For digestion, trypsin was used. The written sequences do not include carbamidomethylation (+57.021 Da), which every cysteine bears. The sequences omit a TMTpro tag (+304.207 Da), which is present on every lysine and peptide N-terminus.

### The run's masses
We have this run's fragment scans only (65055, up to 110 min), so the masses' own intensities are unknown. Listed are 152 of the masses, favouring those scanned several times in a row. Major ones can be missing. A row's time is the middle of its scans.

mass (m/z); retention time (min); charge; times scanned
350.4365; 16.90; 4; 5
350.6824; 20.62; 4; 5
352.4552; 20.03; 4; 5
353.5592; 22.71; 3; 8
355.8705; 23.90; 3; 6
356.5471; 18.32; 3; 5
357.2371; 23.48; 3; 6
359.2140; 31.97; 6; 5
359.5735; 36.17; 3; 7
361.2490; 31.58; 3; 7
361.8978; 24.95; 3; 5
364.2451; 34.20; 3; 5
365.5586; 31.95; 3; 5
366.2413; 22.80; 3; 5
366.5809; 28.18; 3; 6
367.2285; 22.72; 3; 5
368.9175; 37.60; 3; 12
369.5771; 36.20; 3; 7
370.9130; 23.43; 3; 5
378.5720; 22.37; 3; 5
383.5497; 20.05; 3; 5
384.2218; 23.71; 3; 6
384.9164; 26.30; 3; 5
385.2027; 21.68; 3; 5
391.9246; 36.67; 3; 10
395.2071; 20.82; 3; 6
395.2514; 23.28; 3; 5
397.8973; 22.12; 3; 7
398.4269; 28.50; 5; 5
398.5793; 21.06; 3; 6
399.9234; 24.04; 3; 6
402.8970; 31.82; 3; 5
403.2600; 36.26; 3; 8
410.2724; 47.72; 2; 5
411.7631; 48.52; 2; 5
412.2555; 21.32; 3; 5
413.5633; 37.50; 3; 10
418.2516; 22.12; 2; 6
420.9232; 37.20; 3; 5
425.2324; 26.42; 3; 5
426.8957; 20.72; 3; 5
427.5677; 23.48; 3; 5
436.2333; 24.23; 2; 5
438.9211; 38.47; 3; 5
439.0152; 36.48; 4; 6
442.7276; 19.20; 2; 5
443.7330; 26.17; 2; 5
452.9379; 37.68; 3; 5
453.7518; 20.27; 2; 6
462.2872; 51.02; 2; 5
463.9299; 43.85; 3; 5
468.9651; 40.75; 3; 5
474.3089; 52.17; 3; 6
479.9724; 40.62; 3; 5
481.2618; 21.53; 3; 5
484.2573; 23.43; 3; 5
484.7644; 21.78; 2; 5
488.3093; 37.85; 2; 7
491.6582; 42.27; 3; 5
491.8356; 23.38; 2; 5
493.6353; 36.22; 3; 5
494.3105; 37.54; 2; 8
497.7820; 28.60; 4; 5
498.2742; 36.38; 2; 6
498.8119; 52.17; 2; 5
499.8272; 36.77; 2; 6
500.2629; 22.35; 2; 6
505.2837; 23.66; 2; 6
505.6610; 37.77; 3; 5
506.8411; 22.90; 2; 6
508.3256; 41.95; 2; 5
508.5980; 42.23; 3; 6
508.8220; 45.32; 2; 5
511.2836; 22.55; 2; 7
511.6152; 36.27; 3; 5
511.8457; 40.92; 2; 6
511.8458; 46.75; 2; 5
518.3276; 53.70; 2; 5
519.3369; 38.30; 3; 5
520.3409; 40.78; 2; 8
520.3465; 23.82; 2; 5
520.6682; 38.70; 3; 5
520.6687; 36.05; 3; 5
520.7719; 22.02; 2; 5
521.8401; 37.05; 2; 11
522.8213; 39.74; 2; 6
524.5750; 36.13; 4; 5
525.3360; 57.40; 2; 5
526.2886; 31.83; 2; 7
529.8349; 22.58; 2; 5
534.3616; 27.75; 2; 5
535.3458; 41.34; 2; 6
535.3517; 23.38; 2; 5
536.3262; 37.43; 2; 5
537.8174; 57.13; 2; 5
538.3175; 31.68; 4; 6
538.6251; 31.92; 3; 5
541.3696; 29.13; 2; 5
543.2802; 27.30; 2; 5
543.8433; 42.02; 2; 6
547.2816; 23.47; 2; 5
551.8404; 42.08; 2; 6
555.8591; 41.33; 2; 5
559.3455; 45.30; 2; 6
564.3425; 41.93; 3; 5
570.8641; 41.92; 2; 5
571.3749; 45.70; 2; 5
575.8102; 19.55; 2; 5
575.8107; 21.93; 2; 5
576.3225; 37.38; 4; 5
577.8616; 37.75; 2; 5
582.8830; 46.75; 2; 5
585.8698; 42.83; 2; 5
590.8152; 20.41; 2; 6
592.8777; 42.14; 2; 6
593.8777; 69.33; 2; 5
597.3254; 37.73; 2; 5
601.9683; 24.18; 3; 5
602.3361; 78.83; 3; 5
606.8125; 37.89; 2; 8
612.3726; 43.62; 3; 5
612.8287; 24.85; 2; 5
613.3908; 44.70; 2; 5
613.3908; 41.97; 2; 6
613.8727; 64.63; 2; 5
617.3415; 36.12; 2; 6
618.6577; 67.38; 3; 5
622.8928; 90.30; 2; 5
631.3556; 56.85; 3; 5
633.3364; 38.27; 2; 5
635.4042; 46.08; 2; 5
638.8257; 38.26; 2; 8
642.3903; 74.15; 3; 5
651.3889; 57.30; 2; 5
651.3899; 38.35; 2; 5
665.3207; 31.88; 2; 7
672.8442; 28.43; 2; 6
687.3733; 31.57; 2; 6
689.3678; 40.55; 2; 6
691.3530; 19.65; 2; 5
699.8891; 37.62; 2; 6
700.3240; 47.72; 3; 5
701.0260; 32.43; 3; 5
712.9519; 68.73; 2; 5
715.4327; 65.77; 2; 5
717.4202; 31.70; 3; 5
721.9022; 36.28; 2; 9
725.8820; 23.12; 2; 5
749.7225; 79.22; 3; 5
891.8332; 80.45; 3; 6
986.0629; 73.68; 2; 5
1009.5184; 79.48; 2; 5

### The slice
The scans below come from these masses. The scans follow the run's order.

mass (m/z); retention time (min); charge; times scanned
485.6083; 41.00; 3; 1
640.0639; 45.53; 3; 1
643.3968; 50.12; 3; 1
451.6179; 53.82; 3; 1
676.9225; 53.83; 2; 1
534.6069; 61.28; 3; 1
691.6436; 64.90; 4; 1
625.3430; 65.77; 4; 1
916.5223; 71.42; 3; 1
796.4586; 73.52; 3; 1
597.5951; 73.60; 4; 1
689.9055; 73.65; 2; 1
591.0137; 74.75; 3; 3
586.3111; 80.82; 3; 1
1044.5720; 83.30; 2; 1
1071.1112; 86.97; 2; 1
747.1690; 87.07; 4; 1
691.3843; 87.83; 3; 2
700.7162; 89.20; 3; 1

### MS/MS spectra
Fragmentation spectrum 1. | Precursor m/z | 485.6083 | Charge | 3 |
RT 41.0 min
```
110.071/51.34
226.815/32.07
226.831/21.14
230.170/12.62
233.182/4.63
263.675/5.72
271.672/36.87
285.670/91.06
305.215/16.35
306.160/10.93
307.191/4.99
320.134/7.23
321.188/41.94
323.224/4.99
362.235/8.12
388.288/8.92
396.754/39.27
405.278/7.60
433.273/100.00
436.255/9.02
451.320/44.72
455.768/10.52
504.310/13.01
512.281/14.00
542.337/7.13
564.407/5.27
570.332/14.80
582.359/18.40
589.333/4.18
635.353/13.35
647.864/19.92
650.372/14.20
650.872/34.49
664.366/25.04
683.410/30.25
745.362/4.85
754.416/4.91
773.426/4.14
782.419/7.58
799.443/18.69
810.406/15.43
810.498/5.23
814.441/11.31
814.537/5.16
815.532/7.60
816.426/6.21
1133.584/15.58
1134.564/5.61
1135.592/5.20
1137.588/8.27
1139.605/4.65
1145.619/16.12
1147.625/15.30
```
Explained peaks: 110.071: Imm-H | 285.670: b3++ | 305.215: intact tag | 321.188: b4++ | 362.235: b1 | 405.278: a2 | 433.273: b2 | 451.320: y1 | 542.337: a3 | 570.332: b3 | 582.359: y2 | 683.410: y3 | 814.441: y4
Peptide call: GAHAMTMK
Estimated confidence: 99%
Also possible: none

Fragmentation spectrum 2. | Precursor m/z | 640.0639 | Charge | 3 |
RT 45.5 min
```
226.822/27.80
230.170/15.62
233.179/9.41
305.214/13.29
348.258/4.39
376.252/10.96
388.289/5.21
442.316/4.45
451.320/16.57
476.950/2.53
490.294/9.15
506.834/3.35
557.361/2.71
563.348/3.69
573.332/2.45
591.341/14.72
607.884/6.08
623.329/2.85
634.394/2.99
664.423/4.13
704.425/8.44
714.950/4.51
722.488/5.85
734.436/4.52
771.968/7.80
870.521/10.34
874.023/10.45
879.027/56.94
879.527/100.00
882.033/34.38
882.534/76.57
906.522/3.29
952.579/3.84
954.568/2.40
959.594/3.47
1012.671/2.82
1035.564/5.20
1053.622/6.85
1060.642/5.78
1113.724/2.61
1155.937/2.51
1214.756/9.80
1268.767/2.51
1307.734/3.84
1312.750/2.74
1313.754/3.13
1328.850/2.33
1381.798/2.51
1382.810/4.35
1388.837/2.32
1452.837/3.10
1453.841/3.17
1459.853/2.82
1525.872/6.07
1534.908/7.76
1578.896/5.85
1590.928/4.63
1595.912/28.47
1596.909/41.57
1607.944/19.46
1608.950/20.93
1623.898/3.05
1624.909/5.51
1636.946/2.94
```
Explained peaks: 305.214: intact tag | 348.258: a1 | 376.252: b1 | 442.316: y2++ | 451.320: y1 | 490.294: b2 | 506.834: y3++ | 557.361: y4++ | 563.348: a3 | 573.332: b3-H2O | 591.341: b3 | 607.884: y5++ | 634.394: prec-NH3+++ | 664.423: y6++ | 704.425: b4 | 714.950: y7++ | 734.436: b8++ | 771.968: y8++ | 906.522: b6 | 959.594: prec++ | 1012.671: y3 | 1035.564: b7 | 1113.724: y4 | 1214.756: y5
Peptide call: ANTITTEKK
Estimated confidence: 99%
Also possible: none

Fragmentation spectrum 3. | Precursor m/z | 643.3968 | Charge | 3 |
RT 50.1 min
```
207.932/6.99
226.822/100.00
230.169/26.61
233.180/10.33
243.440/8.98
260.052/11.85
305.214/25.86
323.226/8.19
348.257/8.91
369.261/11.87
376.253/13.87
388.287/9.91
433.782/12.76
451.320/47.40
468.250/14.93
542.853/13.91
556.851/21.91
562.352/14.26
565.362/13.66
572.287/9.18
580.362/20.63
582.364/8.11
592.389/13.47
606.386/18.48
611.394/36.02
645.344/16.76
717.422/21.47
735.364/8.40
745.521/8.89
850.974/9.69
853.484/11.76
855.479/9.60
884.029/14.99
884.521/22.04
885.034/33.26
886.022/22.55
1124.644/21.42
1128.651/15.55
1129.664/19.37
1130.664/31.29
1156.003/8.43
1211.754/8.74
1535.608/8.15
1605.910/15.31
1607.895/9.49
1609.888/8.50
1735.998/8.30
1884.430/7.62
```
Explained peaks: 305.214: intact tag | 369.261: b1++ | 433.782: b2++ | 451.320: y1 | 556.851: b4++ | 562.352: y2-H2O | 580.362: y2 | 606.386: b5++ | 717.422: y3 | 1211.754: b5
Peptide call: KEVFVHEK
Estimated confidence: 99%
Also possible: none

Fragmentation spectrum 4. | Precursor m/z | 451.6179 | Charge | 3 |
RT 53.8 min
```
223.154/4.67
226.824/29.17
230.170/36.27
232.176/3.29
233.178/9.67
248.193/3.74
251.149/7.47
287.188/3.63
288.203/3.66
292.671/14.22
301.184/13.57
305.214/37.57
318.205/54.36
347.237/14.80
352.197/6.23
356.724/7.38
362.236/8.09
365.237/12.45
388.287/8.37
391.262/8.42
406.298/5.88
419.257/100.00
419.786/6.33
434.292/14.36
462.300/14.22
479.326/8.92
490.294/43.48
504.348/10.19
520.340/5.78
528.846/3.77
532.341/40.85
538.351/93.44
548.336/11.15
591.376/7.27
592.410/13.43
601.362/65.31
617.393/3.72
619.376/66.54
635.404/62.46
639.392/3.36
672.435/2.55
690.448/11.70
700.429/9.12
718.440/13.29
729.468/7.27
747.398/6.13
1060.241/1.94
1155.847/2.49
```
Explained peaks: 305.214: intact tag | 318.205: y3++ | 391.262: a1 | 419.257: b1 | 434.292: y1-NH3 | 504.348: a2 | 520.340: y2-H2O | 532.341: b2 | 538.351: y2 | 591.376: a3 | 601.362: b3-H2O | 617.393: y3-H2O | 619.376: b3 | 635.404: y3 | 690.448: a4 | 700.429: b4-H2O | 718.440: b4
Peptide call: NLSVPSK
Estimated confidence: 90%
Also possible: none

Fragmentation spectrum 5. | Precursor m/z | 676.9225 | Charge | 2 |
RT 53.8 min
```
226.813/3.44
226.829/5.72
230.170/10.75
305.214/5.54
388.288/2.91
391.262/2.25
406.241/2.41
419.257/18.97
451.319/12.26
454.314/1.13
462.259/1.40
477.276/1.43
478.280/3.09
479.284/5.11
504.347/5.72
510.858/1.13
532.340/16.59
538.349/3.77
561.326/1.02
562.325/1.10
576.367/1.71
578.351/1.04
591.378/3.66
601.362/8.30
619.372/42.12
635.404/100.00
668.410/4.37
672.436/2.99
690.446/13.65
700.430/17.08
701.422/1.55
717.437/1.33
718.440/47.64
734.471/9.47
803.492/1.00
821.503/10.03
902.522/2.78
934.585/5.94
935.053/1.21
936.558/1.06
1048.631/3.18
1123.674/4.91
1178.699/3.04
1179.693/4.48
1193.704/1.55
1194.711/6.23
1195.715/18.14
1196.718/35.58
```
Same neutral mass as scan 4, in a different charge state and at about the same time. Shared peaks include that scan's b1, b2, b3, b4, y2 and y3.
Explained peaks: 305.214: intact tag | 391.262: a1 | 419.257: b1 | 451.319: y1 | 504.347: a2 | 532.340: b2 | 538.349: y2 | 591.378: a3 | 601.362: b3-H2O | 619.372: b3 | 635.404: y3 | 668.410: prec-NH3++ | 690.446: a4 | 700.430: b4-H2O | 718.440: b4 | 734.471: y4 | 803.492: y5-H2O | 821.503: y5 | 902.522: b6 | 934.585: y6
Peptide call: NLSVPSK
Estimated confidence: 99%
Also possible: none

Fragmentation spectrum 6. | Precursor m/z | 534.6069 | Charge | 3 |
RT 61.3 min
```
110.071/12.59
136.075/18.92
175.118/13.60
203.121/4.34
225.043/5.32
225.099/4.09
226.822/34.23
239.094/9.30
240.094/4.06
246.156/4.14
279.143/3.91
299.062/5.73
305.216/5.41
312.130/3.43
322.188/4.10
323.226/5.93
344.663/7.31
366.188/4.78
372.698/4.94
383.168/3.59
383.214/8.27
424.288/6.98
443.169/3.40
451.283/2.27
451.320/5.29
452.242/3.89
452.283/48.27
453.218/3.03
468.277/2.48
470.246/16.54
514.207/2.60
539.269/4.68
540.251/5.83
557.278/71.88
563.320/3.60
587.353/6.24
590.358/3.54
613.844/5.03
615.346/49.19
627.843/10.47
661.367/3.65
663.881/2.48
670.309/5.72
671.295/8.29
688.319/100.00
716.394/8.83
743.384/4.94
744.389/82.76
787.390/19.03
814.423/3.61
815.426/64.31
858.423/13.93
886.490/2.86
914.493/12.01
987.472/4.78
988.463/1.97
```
Explained peaks: 110.071: Imm-H | 136.075: Imm-Y | 175.118: y1 | 225.099: int(SH) | 246.156: y2 | 279.143: y5++ | 305.216: intact tag | 312.130: int(SSH) | 344.663: y6++ | 366.188: y3-NH3 | 383.168: int(SSHA) | 383.214: y3 | 424.288: a1 | 443.169: int(MSSH) | 452.283: b1 | 453.218: y4-NH3 | 470.246: y4 | 539.269: y5-H2O | 540.251: y5-NH3 | 557.278: y5 | 587.353: a2 | 615.346: b2 | 670.309: y6-H2O | 671.295: y6-NH3 | 688.319: y6 | 716.394: a3 | 744.389: b3 | 787.390: y7 | 815.426: b4 | 858.423: y8 | 914.493: b5 | 987.472: y9
Peptide call: FYEAVMSSHAR
Estimated confidence: 99%
Also possible: none

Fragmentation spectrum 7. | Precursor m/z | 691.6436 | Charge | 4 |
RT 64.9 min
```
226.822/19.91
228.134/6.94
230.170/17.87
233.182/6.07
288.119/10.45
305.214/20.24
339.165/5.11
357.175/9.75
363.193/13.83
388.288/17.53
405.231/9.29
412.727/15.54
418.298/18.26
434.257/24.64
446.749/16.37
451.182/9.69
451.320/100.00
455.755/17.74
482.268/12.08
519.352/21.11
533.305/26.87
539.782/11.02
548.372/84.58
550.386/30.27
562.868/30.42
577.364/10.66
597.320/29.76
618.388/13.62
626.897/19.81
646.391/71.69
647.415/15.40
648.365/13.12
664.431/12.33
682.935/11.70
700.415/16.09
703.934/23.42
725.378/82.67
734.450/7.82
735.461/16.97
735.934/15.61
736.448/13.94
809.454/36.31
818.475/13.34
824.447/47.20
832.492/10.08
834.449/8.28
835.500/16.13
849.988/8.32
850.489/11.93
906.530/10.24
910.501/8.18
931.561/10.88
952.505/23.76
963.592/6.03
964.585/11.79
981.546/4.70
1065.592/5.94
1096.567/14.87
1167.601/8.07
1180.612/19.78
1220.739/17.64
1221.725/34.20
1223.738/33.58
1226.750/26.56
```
Explained peaks: 228.134: int(QV) | 305.214: intact tag | 357.175: int(QLD) | 434.257: b1 | 451.320: y1 | 519.352: y4++ | 548.372: y2 | 562.868: y5++ | 577.364: int(SGK) | 597.320: b2 | 618.388: y6-NH3++ | 626.897: y6++ | 700.415: y7++ | 703.934: y8-CH4SO++ | 725.378: b3 | 735.934: y8++ | 824.447: b4 | 849.988: y10++ | 850.489: y10++ iso1 | 906.530: y11++ | 952.505: b5 | 1065.592: b6 | 1180.612: b7
Peptide call: EYQVQLDIAM(ox)QSGKPK
Estimated confidence: 99%
Also possible: none

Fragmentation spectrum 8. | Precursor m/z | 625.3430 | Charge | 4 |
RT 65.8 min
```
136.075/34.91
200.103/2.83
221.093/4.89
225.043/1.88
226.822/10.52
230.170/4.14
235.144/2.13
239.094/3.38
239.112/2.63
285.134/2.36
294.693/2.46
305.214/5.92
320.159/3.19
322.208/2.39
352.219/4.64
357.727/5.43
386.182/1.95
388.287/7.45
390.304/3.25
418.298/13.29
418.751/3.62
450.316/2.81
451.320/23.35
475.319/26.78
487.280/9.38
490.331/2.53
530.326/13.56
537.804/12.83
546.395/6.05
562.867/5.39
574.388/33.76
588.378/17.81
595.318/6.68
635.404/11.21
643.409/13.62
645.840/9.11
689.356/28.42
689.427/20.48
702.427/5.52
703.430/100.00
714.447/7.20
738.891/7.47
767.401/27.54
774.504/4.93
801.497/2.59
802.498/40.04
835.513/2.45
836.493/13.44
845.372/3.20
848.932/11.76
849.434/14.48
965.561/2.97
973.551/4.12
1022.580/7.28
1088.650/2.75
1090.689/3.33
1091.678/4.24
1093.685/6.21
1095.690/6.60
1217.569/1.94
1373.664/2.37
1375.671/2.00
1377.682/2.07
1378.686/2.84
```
Explained peaks: 136.075: Imm-Y | 221.093: int(YG) | 239.112: int(TH) | 285.134: int(HF) | 294.693: y2++ | 305.214: intact tag | 320.159: int(VYG) | 386.182: int(THF) | 390.304: a1 | 418.298: b1 | 418.751: y4++ | 451.320: y1 | 475.319: b2 | 487.280: y5++ | 537.804: y6++ | 546.395: a3 | 574.388: b3 | 588.378: y2 | 595.318: y7++ | 645.840: y8++ | 689.356: y9++ | 689.427: y3 | 703.430: b4 | 738.891: y10++ | 767.401: y11++ | 774.504: a5 | 802.498: b5 | 836.493: y4 | 848.932: y12++ | 849.434: y12++ iso1 | 965.561: b6 | 973.551: y5 | 1022.580: b7
Peptide call: IGVEVYGVSTDTHFTHK
Estimated confidence: 65%
Also possible: LGVEVYGVSTDTHFTHK (35%)
These differ only by I and L, which have the same mass.

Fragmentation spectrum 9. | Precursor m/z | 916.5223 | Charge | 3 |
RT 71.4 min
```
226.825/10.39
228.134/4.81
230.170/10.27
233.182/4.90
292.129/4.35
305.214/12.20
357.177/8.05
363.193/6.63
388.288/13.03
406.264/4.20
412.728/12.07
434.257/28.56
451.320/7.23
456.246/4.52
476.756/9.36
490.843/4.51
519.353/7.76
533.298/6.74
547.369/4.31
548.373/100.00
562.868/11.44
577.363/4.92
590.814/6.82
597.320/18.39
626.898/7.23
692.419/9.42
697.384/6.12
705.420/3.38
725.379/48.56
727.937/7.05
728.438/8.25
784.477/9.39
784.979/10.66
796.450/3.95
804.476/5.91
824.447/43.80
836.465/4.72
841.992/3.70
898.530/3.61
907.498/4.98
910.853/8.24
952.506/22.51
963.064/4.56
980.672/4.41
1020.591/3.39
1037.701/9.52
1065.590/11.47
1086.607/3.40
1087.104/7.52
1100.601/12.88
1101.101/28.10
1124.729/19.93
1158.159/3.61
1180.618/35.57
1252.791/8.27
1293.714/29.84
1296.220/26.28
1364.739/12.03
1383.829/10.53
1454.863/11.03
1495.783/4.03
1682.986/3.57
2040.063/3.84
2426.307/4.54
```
Compared with scan 7, this peptide measures about 16.00 Da lighter. Recurring here: that scan's b5, b6, b7, y1, y2, y4++, y5++ and y6++. Shifted by that mass, divided by the ion's charge: scan 7's y7++ to 692.419, y8++ to 727.937, y10++ to 841.992, y11++ to 898.530.
Explained peaks: 228.134: int(QV) | 292.129: int(YQ) | 305.214: intact tag | 357.177: int(QLD) | 406.264: a1 | 434.257: b1 | 451.320: y1 | 456.246: int(VQLD) | 490.843: y3++ | 519.353: y4++ | 548.373: y2 | 562.868: y5++ | 577.363: int(SGK) | 597.320: b2 | 626.898: y6++ | 692.419: y7++ | 697.384: a3 | 705.420: int(QSGK) | 725.379: b3 | 727.937: y8++ | 728.438: y8++ iso1 | 784.477: y9++ | 784.979: y9++ iso1 | 796.450: a4 | 824.447: b4 | 841.992: y10++ | 898.530: y11++ | 910.853: prec-NH3+++ | 952.506: b5 | 980.672: y3 | 1037.701: y4 | 1065.590: b6 | 1100.601: b14++ | 1101.101: b14++ iso1 | 1124.729: y5 | 1180.618: b7 | 1252.791: y6 | 1364.739: b9 | 1383.829: y7 | 1454.863: y8 | 1495.783: b10 | 1682.986: y10
Peptide call: EYQVQLDIAMQSGKPK
Estimated confidence: 99%
Also possible: none

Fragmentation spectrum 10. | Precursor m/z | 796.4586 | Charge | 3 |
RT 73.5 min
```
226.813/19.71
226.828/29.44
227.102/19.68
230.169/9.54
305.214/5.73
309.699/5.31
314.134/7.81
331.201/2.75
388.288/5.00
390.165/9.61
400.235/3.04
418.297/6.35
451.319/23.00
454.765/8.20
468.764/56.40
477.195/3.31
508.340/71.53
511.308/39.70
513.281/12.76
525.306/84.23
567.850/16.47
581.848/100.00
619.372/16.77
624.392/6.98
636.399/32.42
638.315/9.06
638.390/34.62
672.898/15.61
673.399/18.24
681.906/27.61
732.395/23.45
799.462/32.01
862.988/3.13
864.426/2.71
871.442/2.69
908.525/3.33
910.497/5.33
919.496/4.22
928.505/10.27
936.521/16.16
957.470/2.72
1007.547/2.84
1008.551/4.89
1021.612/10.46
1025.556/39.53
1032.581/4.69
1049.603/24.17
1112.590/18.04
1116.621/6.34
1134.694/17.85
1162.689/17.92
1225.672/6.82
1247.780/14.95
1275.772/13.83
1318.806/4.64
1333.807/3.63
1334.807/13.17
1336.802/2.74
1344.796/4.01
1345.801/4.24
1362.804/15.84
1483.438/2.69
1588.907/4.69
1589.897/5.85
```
Explained peaks: 227.102: int(PE) | 305.214: intact tag | 314.134: int(SPE) | 331.201: b3++ | 390.165: int(PEY) | 400.235: y4++ | 451.319: y1 | 468.764: b5++ | 477.195: int(SPEY) | 508.340: y2 | 513.281: y6++ | 525.306: b6++ | 581.848: b7++ | 619.372: y3-NH3 | 636.399: y3 | 638.390: b8++ | 672.898: b9-H2O++ | 673.399: b9-NH3++ | 681.906: b9++ | 799.462: y4 | 908.525: a5 | 910.497: y5-H2O | 919.496: b5-NH3 | 928.505: y5 | 936.521: b5 | 1007.547: y6-H2O | 1021.612: a6 | 1025.556: y6 | 1032.581: b6-NH3 | 1049.603: b6 | 1112.590: y7 | 1134.694: a7 | 1162.689: b7 | 1225.672: y8 | 1247.780: a8 | 1275.772: b8 | 1334.807: a9 | 1344.796: b9-H2O | 1345.801: b9-H2O iso1 | 1362.804: b9 | 1588.907: b11
Peptide call: RAEFQIIISPEYQGK
Estimated confidence: 99%
Also possible: none

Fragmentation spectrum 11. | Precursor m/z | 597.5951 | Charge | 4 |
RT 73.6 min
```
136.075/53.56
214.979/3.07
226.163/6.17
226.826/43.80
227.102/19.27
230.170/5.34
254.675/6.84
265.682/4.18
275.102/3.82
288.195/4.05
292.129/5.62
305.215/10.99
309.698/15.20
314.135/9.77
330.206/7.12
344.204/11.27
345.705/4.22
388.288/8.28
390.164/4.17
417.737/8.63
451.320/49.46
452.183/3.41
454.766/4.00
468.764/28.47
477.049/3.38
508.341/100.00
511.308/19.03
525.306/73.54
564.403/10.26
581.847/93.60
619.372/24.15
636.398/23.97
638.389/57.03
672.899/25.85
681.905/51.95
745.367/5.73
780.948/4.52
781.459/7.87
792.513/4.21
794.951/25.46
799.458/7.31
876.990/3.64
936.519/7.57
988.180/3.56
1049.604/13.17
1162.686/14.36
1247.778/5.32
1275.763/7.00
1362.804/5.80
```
The same neutral mass as scan 10, at another charge and at about the same time. The peaks in common include scan 10's b8, b8++, b9, b9++, y1, y2, y3 and y4.
Explained peaks: 136.075: Imm-Y | 226.163: y1++ | 227.102: int(PE) | 254.675: y2++ | 292.129: int(YQ) | 305.215: intact tag | 314.135: int(SPE) | 390.164: int(PEY) | 451.320: y1 | 468.764: b5++ | 508.341: y2 | 525.306: b6++ | 581.847: b7++ | 619.372: y3-NH3 | 636.398: y3 | 638.389: b8++ | 672.899: b9-H2O++ | 681.905: b9++ | 794.951: b11++ | 799.458: y4 | 936.519: b5 | 1049.604: b6 | 1162.686: b7 | 1247.778: a8 | 1275.763: b8 | 1362.804: b9
Peptide call: RAEFQIIISPEYQGK
Estimated confidence: 99%
Also possible: none

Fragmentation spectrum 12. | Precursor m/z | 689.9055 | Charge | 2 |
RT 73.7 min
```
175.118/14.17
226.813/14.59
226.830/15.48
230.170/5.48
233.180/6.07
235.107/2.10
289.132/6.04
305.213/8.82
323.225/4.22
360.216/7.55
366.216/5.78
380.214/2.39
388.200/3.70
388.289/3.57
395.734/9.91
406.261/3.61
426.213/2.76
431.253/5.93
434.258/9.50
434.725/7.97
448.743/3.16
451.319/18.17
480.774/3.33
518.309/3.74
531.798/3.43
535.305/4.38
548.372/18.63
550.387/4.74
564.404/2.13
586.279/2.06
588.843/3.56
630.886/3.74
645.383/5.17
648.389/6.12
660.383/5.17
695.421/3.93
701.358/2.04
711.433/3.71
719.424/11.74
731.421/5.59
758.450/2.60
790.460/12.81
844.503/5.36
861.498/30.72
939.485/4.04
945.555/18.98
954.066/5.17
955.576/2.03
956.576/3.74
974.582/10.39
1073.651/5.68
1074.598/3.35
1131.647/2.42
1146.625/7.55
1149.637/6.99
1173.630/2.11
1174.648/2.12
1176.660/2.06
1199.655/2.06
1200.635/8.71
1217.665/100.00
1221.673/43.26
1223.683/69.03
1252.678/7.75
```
Explained peaks: 175.118: y1 | 289.132: y2-NH3 | 305.213: intact tag | 366.216: y7++ | 388.200: y3-NH3 | 406.261: a1 | 434.258: b1 | 518.309: y4 | 535.305: b2 | 648.389: b3 | 660.383: y6 | 719.424: b4 | 731.421: y7 | 790.460: b5 | 844.503: y8 | 861.498: b6 | 945.555: y9 | 956.576: b7-H2O | 974.582: b7 | 1073.651: b8
Peptide call: ETLAAAIVMR
Estimated confidence: 99%
Also possible: none

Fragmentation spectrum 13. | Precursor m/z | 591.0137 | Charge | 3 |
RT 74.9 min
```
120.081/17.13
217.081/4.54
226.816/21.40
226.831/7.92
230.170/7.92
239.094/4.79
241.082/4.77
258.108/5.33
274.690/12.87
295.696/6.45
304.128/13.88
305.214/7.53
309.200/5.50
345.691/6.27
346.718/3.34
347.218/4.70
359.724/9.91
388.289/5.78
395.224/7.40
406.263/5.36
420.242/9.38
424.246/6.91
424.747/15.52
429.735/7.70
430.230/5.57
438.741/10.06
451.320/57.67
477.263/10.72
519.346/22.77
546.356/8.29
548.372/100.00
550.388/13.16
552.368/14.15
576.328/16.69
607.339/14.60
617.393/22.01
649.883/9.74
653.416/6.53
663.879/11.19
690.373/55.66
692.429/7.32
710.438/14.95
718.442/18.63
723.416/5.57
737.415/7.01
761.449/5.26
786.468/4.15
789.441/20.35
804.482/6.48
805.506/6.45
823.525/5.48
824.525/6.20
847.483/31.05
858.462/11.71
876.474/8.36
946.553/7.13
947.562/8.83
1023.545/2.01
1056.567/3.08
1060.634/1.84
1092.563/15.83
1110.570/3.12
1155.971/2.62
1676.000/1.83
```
Explained peaks: 120.081: Imm-F | 274.690: y2++ | 305.214: intact tag | 420.242: b1 | 451.320: y1 | 477.263: b2 | 548.372: y2 | 576.328: b3 | 690.373: b4 | 761.449: a5 | 789.441: b5 | 858.462: b6-H2O | 876.474: b6 | 1023.545: b7 | 1092.563: b8-H2O | 1110.570: b8
Peptide call: N(deam)GVNVSFSIPK
Estimated confidence: 99%
Also possible: none

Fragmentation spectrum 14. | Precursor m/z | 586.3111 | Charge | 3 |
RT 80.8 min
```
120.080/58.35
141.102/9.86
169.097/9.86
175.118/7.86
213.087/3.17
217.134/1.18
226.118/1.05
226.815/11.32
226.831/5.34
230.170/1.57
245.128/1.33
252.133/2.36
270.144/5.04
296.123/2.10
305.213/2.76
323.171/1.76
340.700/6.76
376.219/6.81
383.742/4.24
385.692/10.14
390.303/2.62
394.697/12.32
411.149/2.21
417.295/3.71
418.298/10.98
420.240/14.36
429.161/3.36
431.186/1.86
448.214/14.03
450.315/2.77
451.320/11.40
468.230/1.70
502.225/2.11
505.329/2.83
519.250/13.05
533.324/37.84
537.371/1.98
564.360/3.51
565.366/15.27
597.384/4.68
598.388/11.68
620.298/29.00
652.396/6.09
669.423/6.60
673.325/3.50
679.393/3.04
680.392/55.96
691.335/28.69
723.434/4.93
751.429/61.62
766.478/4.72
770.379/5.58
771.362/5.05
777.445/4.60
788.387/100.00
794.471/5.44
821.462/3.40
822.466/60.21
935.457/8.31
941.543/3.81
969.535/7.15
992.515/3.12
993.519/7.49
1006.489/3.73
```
Explained peaks: 120.080: Imm-F | 141.102: int(PA-CO) | 169.097: int(PA) | 175.118: y1 | 217.134: int(FP-CO) | 245.128: int(FP) | 252.133: int(PAT-H2O) | 270.144: int(PAT) | 305.213: intact tag | 385.692: y8-H2O++ | 394.697: y8++ | 420.240: b1 | 431.186: y4-NH3 | 448.214: y4 | 468.230: y9++ | 502.225: y5-NH3 | 505.329: a2 | 519.250: y5 | 533.324: b2 | 620.298: y6 | 652.396: a3 | 673.325: y7-H2O | 680.392: b3 | 691.335: y7 | 723.434: a4 | 751.429: b4 | 770.379: y8-H2O | 771.362: y8-NH3 | 788.387: y8 | 794.471: a5 | 822.466: b5 | 935.457: y9 | 941.543: a6 | 969.535: b6 | 1006.489: y10
Peptide call: DLFAAFPATAGSER
Estimated confidence: 99%
Also possible: none
Likely also present: LFPDTDPAFK/3 at m/z 587.00, with 451.320: y1 | 565.366: b2 | 598.388: y2 | 669.423: y3 | 766.478: y4 | 777.445: b4 | 993.519: b6

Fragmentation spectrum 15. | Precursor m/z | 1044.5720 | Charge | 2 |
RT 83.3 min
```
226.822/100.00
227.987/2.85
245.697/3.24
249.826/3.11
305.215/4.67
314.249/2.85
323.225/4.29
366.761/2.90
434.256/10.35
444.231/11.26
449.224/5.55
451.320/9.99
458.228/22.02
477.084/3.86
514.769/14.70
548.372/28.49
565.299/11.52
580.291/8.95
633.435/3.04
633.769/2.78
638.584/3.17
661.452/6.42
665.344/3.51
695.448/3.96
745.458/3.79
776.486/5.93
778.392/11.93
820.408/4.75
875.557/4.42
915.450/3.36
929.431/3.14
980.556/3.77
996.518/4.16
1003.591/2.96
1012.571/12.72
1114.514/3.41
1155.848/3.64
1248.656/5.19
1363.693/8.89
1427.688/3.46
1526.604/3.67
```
Explained peaks: 305.215: intact tag | 434.256: b1 | 451.320: y1 | 548.372: y2 | 565.299: b2 | 661.452: y3 | 776.486: y4 | 820.408: b5 | 875.557: y5 | 1012.571: prec-CH4SO++ | 1114.514: b7 | 1248.656: b9-CH4SO | 1363.693: b10-CH4SO | 1427.688: b10
Peptide call: EMPSAM(ox)FVVDLPK
Estimated confidence: 99%
Also possible: none

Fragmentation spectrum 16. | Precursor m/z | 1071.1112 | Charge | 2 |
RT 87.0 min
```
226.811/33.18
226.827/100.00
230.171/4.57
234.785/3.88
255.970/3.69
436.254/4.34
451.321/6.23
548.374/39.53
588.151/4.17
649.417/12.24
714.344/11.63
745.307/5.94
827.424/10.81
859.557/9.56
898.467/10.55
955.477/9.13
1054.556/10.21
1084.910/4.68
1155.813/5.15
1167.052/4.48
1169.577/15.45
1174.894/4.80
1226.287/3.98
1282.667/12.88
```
Explained peaks: 436.254: b1 | 451.321: y1 | 548.374: y2 | 649.417: y3 | 714.344: b3 | 827.424: b4 | 859.557: y5 | 898.467: b5 | 955.477: b6 | 1054.556: b7 | 1169.577: b8 | 1282.667: b9
Peptide call: MYDLAGVDLPLTPK
Estimated confidence: 99%
Also possible: none

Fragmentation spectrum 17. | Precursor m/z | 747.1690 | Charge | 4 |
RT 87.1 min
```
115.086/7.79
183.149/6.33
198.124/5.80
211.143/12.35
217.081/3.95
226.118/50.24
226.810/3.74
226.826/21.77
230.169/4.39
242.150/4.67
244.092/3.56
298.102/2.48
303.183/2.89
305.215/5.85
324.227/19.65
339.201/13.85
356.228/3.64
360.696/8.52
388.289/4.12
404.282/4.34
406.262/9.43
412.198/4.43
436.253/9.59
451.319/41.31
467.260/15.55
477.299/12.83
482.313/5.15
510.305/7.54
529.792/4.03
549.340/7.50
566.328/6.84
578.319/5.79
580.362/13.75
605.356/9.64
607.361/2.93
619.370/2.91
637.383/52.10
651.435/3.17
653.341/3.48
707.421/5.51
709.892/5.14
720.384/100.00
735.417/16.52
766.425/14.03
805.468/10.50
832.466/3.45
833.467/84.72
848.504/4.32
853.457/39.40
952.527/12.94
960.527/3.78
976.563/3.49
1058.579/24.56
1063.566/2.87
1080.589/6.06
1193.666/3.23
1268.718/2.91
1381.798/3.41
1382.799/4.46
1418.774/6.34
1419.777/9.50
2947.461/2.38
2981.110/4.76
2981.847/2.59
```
Explained peaks: 183.149: int(LP-CO) | 198.124: int(PQ-CO) | 211.143: int(LP) | 217.081: int(SE) | 226.118: int(PQ) | 242.150: int(QL) | 244.092: int(QD) | 305.215: intact tag | 324.227: int(PLL) | 339.201: int(LPQ) | 406.262: b1 | 412.198: int(WPQ) | 436.253: int(LPQP) | 451.319: y1 | 467.260: int(PQLQ) | 477.299: b2 | 510.305: int(PLLW) | 549.340: int(PQPLL) | 566.328: int(PQLQV) | 580.362: y2 | 605.356: b3 | 607.361: int(PLLWP) | 619.370: y3-H2O | 637.383: y3 | 709.892: y10++ | 720.384: b4 | 735.417: int(PQPLLW) | 766.425: y4 | 805.468: a5 | 833.467: b5 | 853.457: y5 | 952.527: y6 | 1058.579: b7 | 1063.566: y7-NH3 | 1080.589: y7 | 1193.666: y8 | 1268.718: b9 | 1381.798: b10 | 1382.799: b10 iso1 | 1418.774: y10 | 1419.777: y10 iso1
Peptide call: TAQDLPQPLLWPQLQVSEGEK
Estimated confidence: 99%
Also possible: none

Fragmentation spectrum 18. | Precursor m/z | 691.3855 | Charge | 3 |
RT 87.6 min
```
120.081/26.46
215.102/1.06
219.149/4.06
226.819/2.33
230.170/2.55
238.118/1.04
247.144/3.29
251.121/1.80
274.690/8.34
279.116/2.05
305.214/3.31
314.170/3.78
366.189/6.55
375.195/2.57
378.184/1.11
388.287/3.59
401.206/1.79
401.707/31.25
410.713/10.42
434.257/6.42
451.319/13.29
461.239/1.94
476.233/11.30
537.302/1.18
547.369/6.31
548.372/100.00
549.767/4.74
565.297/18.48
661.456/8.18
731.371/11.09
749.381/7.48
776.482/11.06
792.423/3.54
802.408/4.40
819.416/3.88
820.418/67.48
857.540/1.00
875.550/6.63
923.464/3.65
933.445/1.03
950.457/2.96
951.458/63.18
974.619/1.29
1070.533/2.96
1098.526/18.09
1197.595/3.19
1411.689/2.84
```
Compared with scan 15, this peptide measures about 15.99 Da lighter. The peaks in common include scan 15's b1, b2, b5, y1, y2, y3, y4 and y5. Moved by the same mass: scan 15's b7 to 1098.526, b10 to 1411.689.
Explained peaks: 120.081: Imm-F | 215.102: int(VD) | 219.149: int(FV-CO) | 247.144: int(FV) | 251.121: int(MF-CO) | 274.690: y2++ | 279.116: int(MF) | 305.214: intact tag | 314.170: int(VVD) | 378.184: int(MFV) | 434.257: b1 | 451.319: y1 | 461.239: int(FVVD) | 537.302: a2 | 548.372: y2 | 565.297: b2 | 661.456: y3 | 731.371: b4-H2O | 749.381: b4 | 776.482: y4 | 792.423: a5 | 802.408: b5-H2O | 820.418: b5 | 857.540: y5-H2O | 875.550: y5 | 923.464: a6 | 933.445: b6-H2O | 951.458: b6 | 974.619: y6 | 1070.533: a7 | 1098.526: b7 | 1197.595: b8 | 1411.689: b10
Peptide call: EMPSAMFVVDLPK
Estimated confidence: 99%
Also possible: none

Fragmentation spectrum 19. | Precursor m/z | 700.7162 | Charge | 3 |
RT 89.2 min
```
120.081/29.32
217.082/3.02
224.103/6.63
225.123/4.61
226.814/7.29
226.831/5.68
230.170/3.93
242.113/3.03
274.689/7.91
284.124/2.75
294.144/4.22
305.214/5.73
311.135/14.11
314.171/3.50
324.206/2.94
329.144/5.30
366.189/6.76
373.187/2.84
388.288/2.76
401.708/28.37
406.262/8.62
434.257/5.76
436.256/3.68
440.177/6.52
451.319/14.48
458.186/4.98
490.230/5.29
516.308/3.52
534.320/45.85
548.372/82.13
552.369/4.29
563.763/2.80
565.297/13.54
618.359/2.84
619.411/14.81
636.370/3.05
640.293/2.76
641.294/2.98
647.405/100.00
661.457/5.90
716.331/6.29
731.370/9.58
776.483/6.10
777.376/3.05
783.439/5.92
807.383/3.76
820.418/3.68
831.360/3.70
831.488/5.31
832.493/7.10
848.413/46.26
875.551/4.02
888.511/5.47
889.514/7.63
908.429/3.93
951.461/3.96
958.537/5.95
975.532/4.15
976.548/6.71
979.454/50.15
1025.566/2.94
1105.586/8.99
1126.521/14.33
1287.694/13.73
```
Against scan 18, this peptide measures about 27.99 Da heavier. Recurring here: that scan's b1, b2, y1, y2, y2++, y3, y4 and y5. Shifted by that mass: scan 18's b4 to 777.376, b5 to 848.413, b6 to 979.454, b7 to 1126.521.
Explained peaks: 120.081: Imm-F | 274.689: y2++ | 284.124: int(PS(fo)A) | 305.214: intact tag | 314.171: int(VVD) | 406.262: a1 | 434.257: b1 | 451.319: y1 | 548.372: y2 | 565.297: b2 | 618.359: y8-NH3++ | 661.457: y3 | 776.483: y4 | 777.376: b4 | 820.418: a5 | 848.413: b5 | 875.551: y5 | 951.461: a6 | 979.454: b6 | 1126.521: b7
Peptide call: EMPS(fo)AMFVVDLPK
Estimated confidence: 85%
Also possible: something unlisted (15%)

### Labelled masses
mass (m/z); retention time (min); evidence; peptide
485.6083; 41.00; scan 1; GAHAMTMK
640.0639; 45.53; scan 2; ANTITTEKK
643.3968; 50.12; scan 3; KEVFVHEK
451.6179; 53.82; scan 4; NLSVPSK
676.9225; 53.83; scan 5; NLSVPSK
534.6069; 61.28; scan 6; FYEAVMSSHAR
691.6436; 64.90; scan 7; EYQVQLDIAM(ox)QSGKPK
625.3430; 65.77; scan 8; IGVEVYGVSTDTHFTHK (I or L uncertain)
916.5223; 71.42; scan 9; EYQVQLDIAMQSGKPK
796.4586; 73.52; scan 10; RAEFQIIISPEYQGK
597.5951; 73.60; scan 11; RAEFQIIISPEYQGK
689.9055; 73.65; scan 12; ETLAAAIVMR
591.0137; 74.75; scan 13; N(deam)GVNVSFSIPK
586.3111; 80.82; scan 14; DLFAAFPATAGSER
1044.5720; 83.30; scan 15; EMPSAM(ox)FVVDLPK
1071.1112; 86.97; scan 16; MYDLAGVDLPLTPK
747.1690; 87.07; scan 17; TAQDLPQPLLWPQLQVSEGEK
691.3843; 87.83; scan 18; EMPSAMFVVDLPK
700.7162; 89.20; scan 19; EMPS(fo)AMFVVDLPK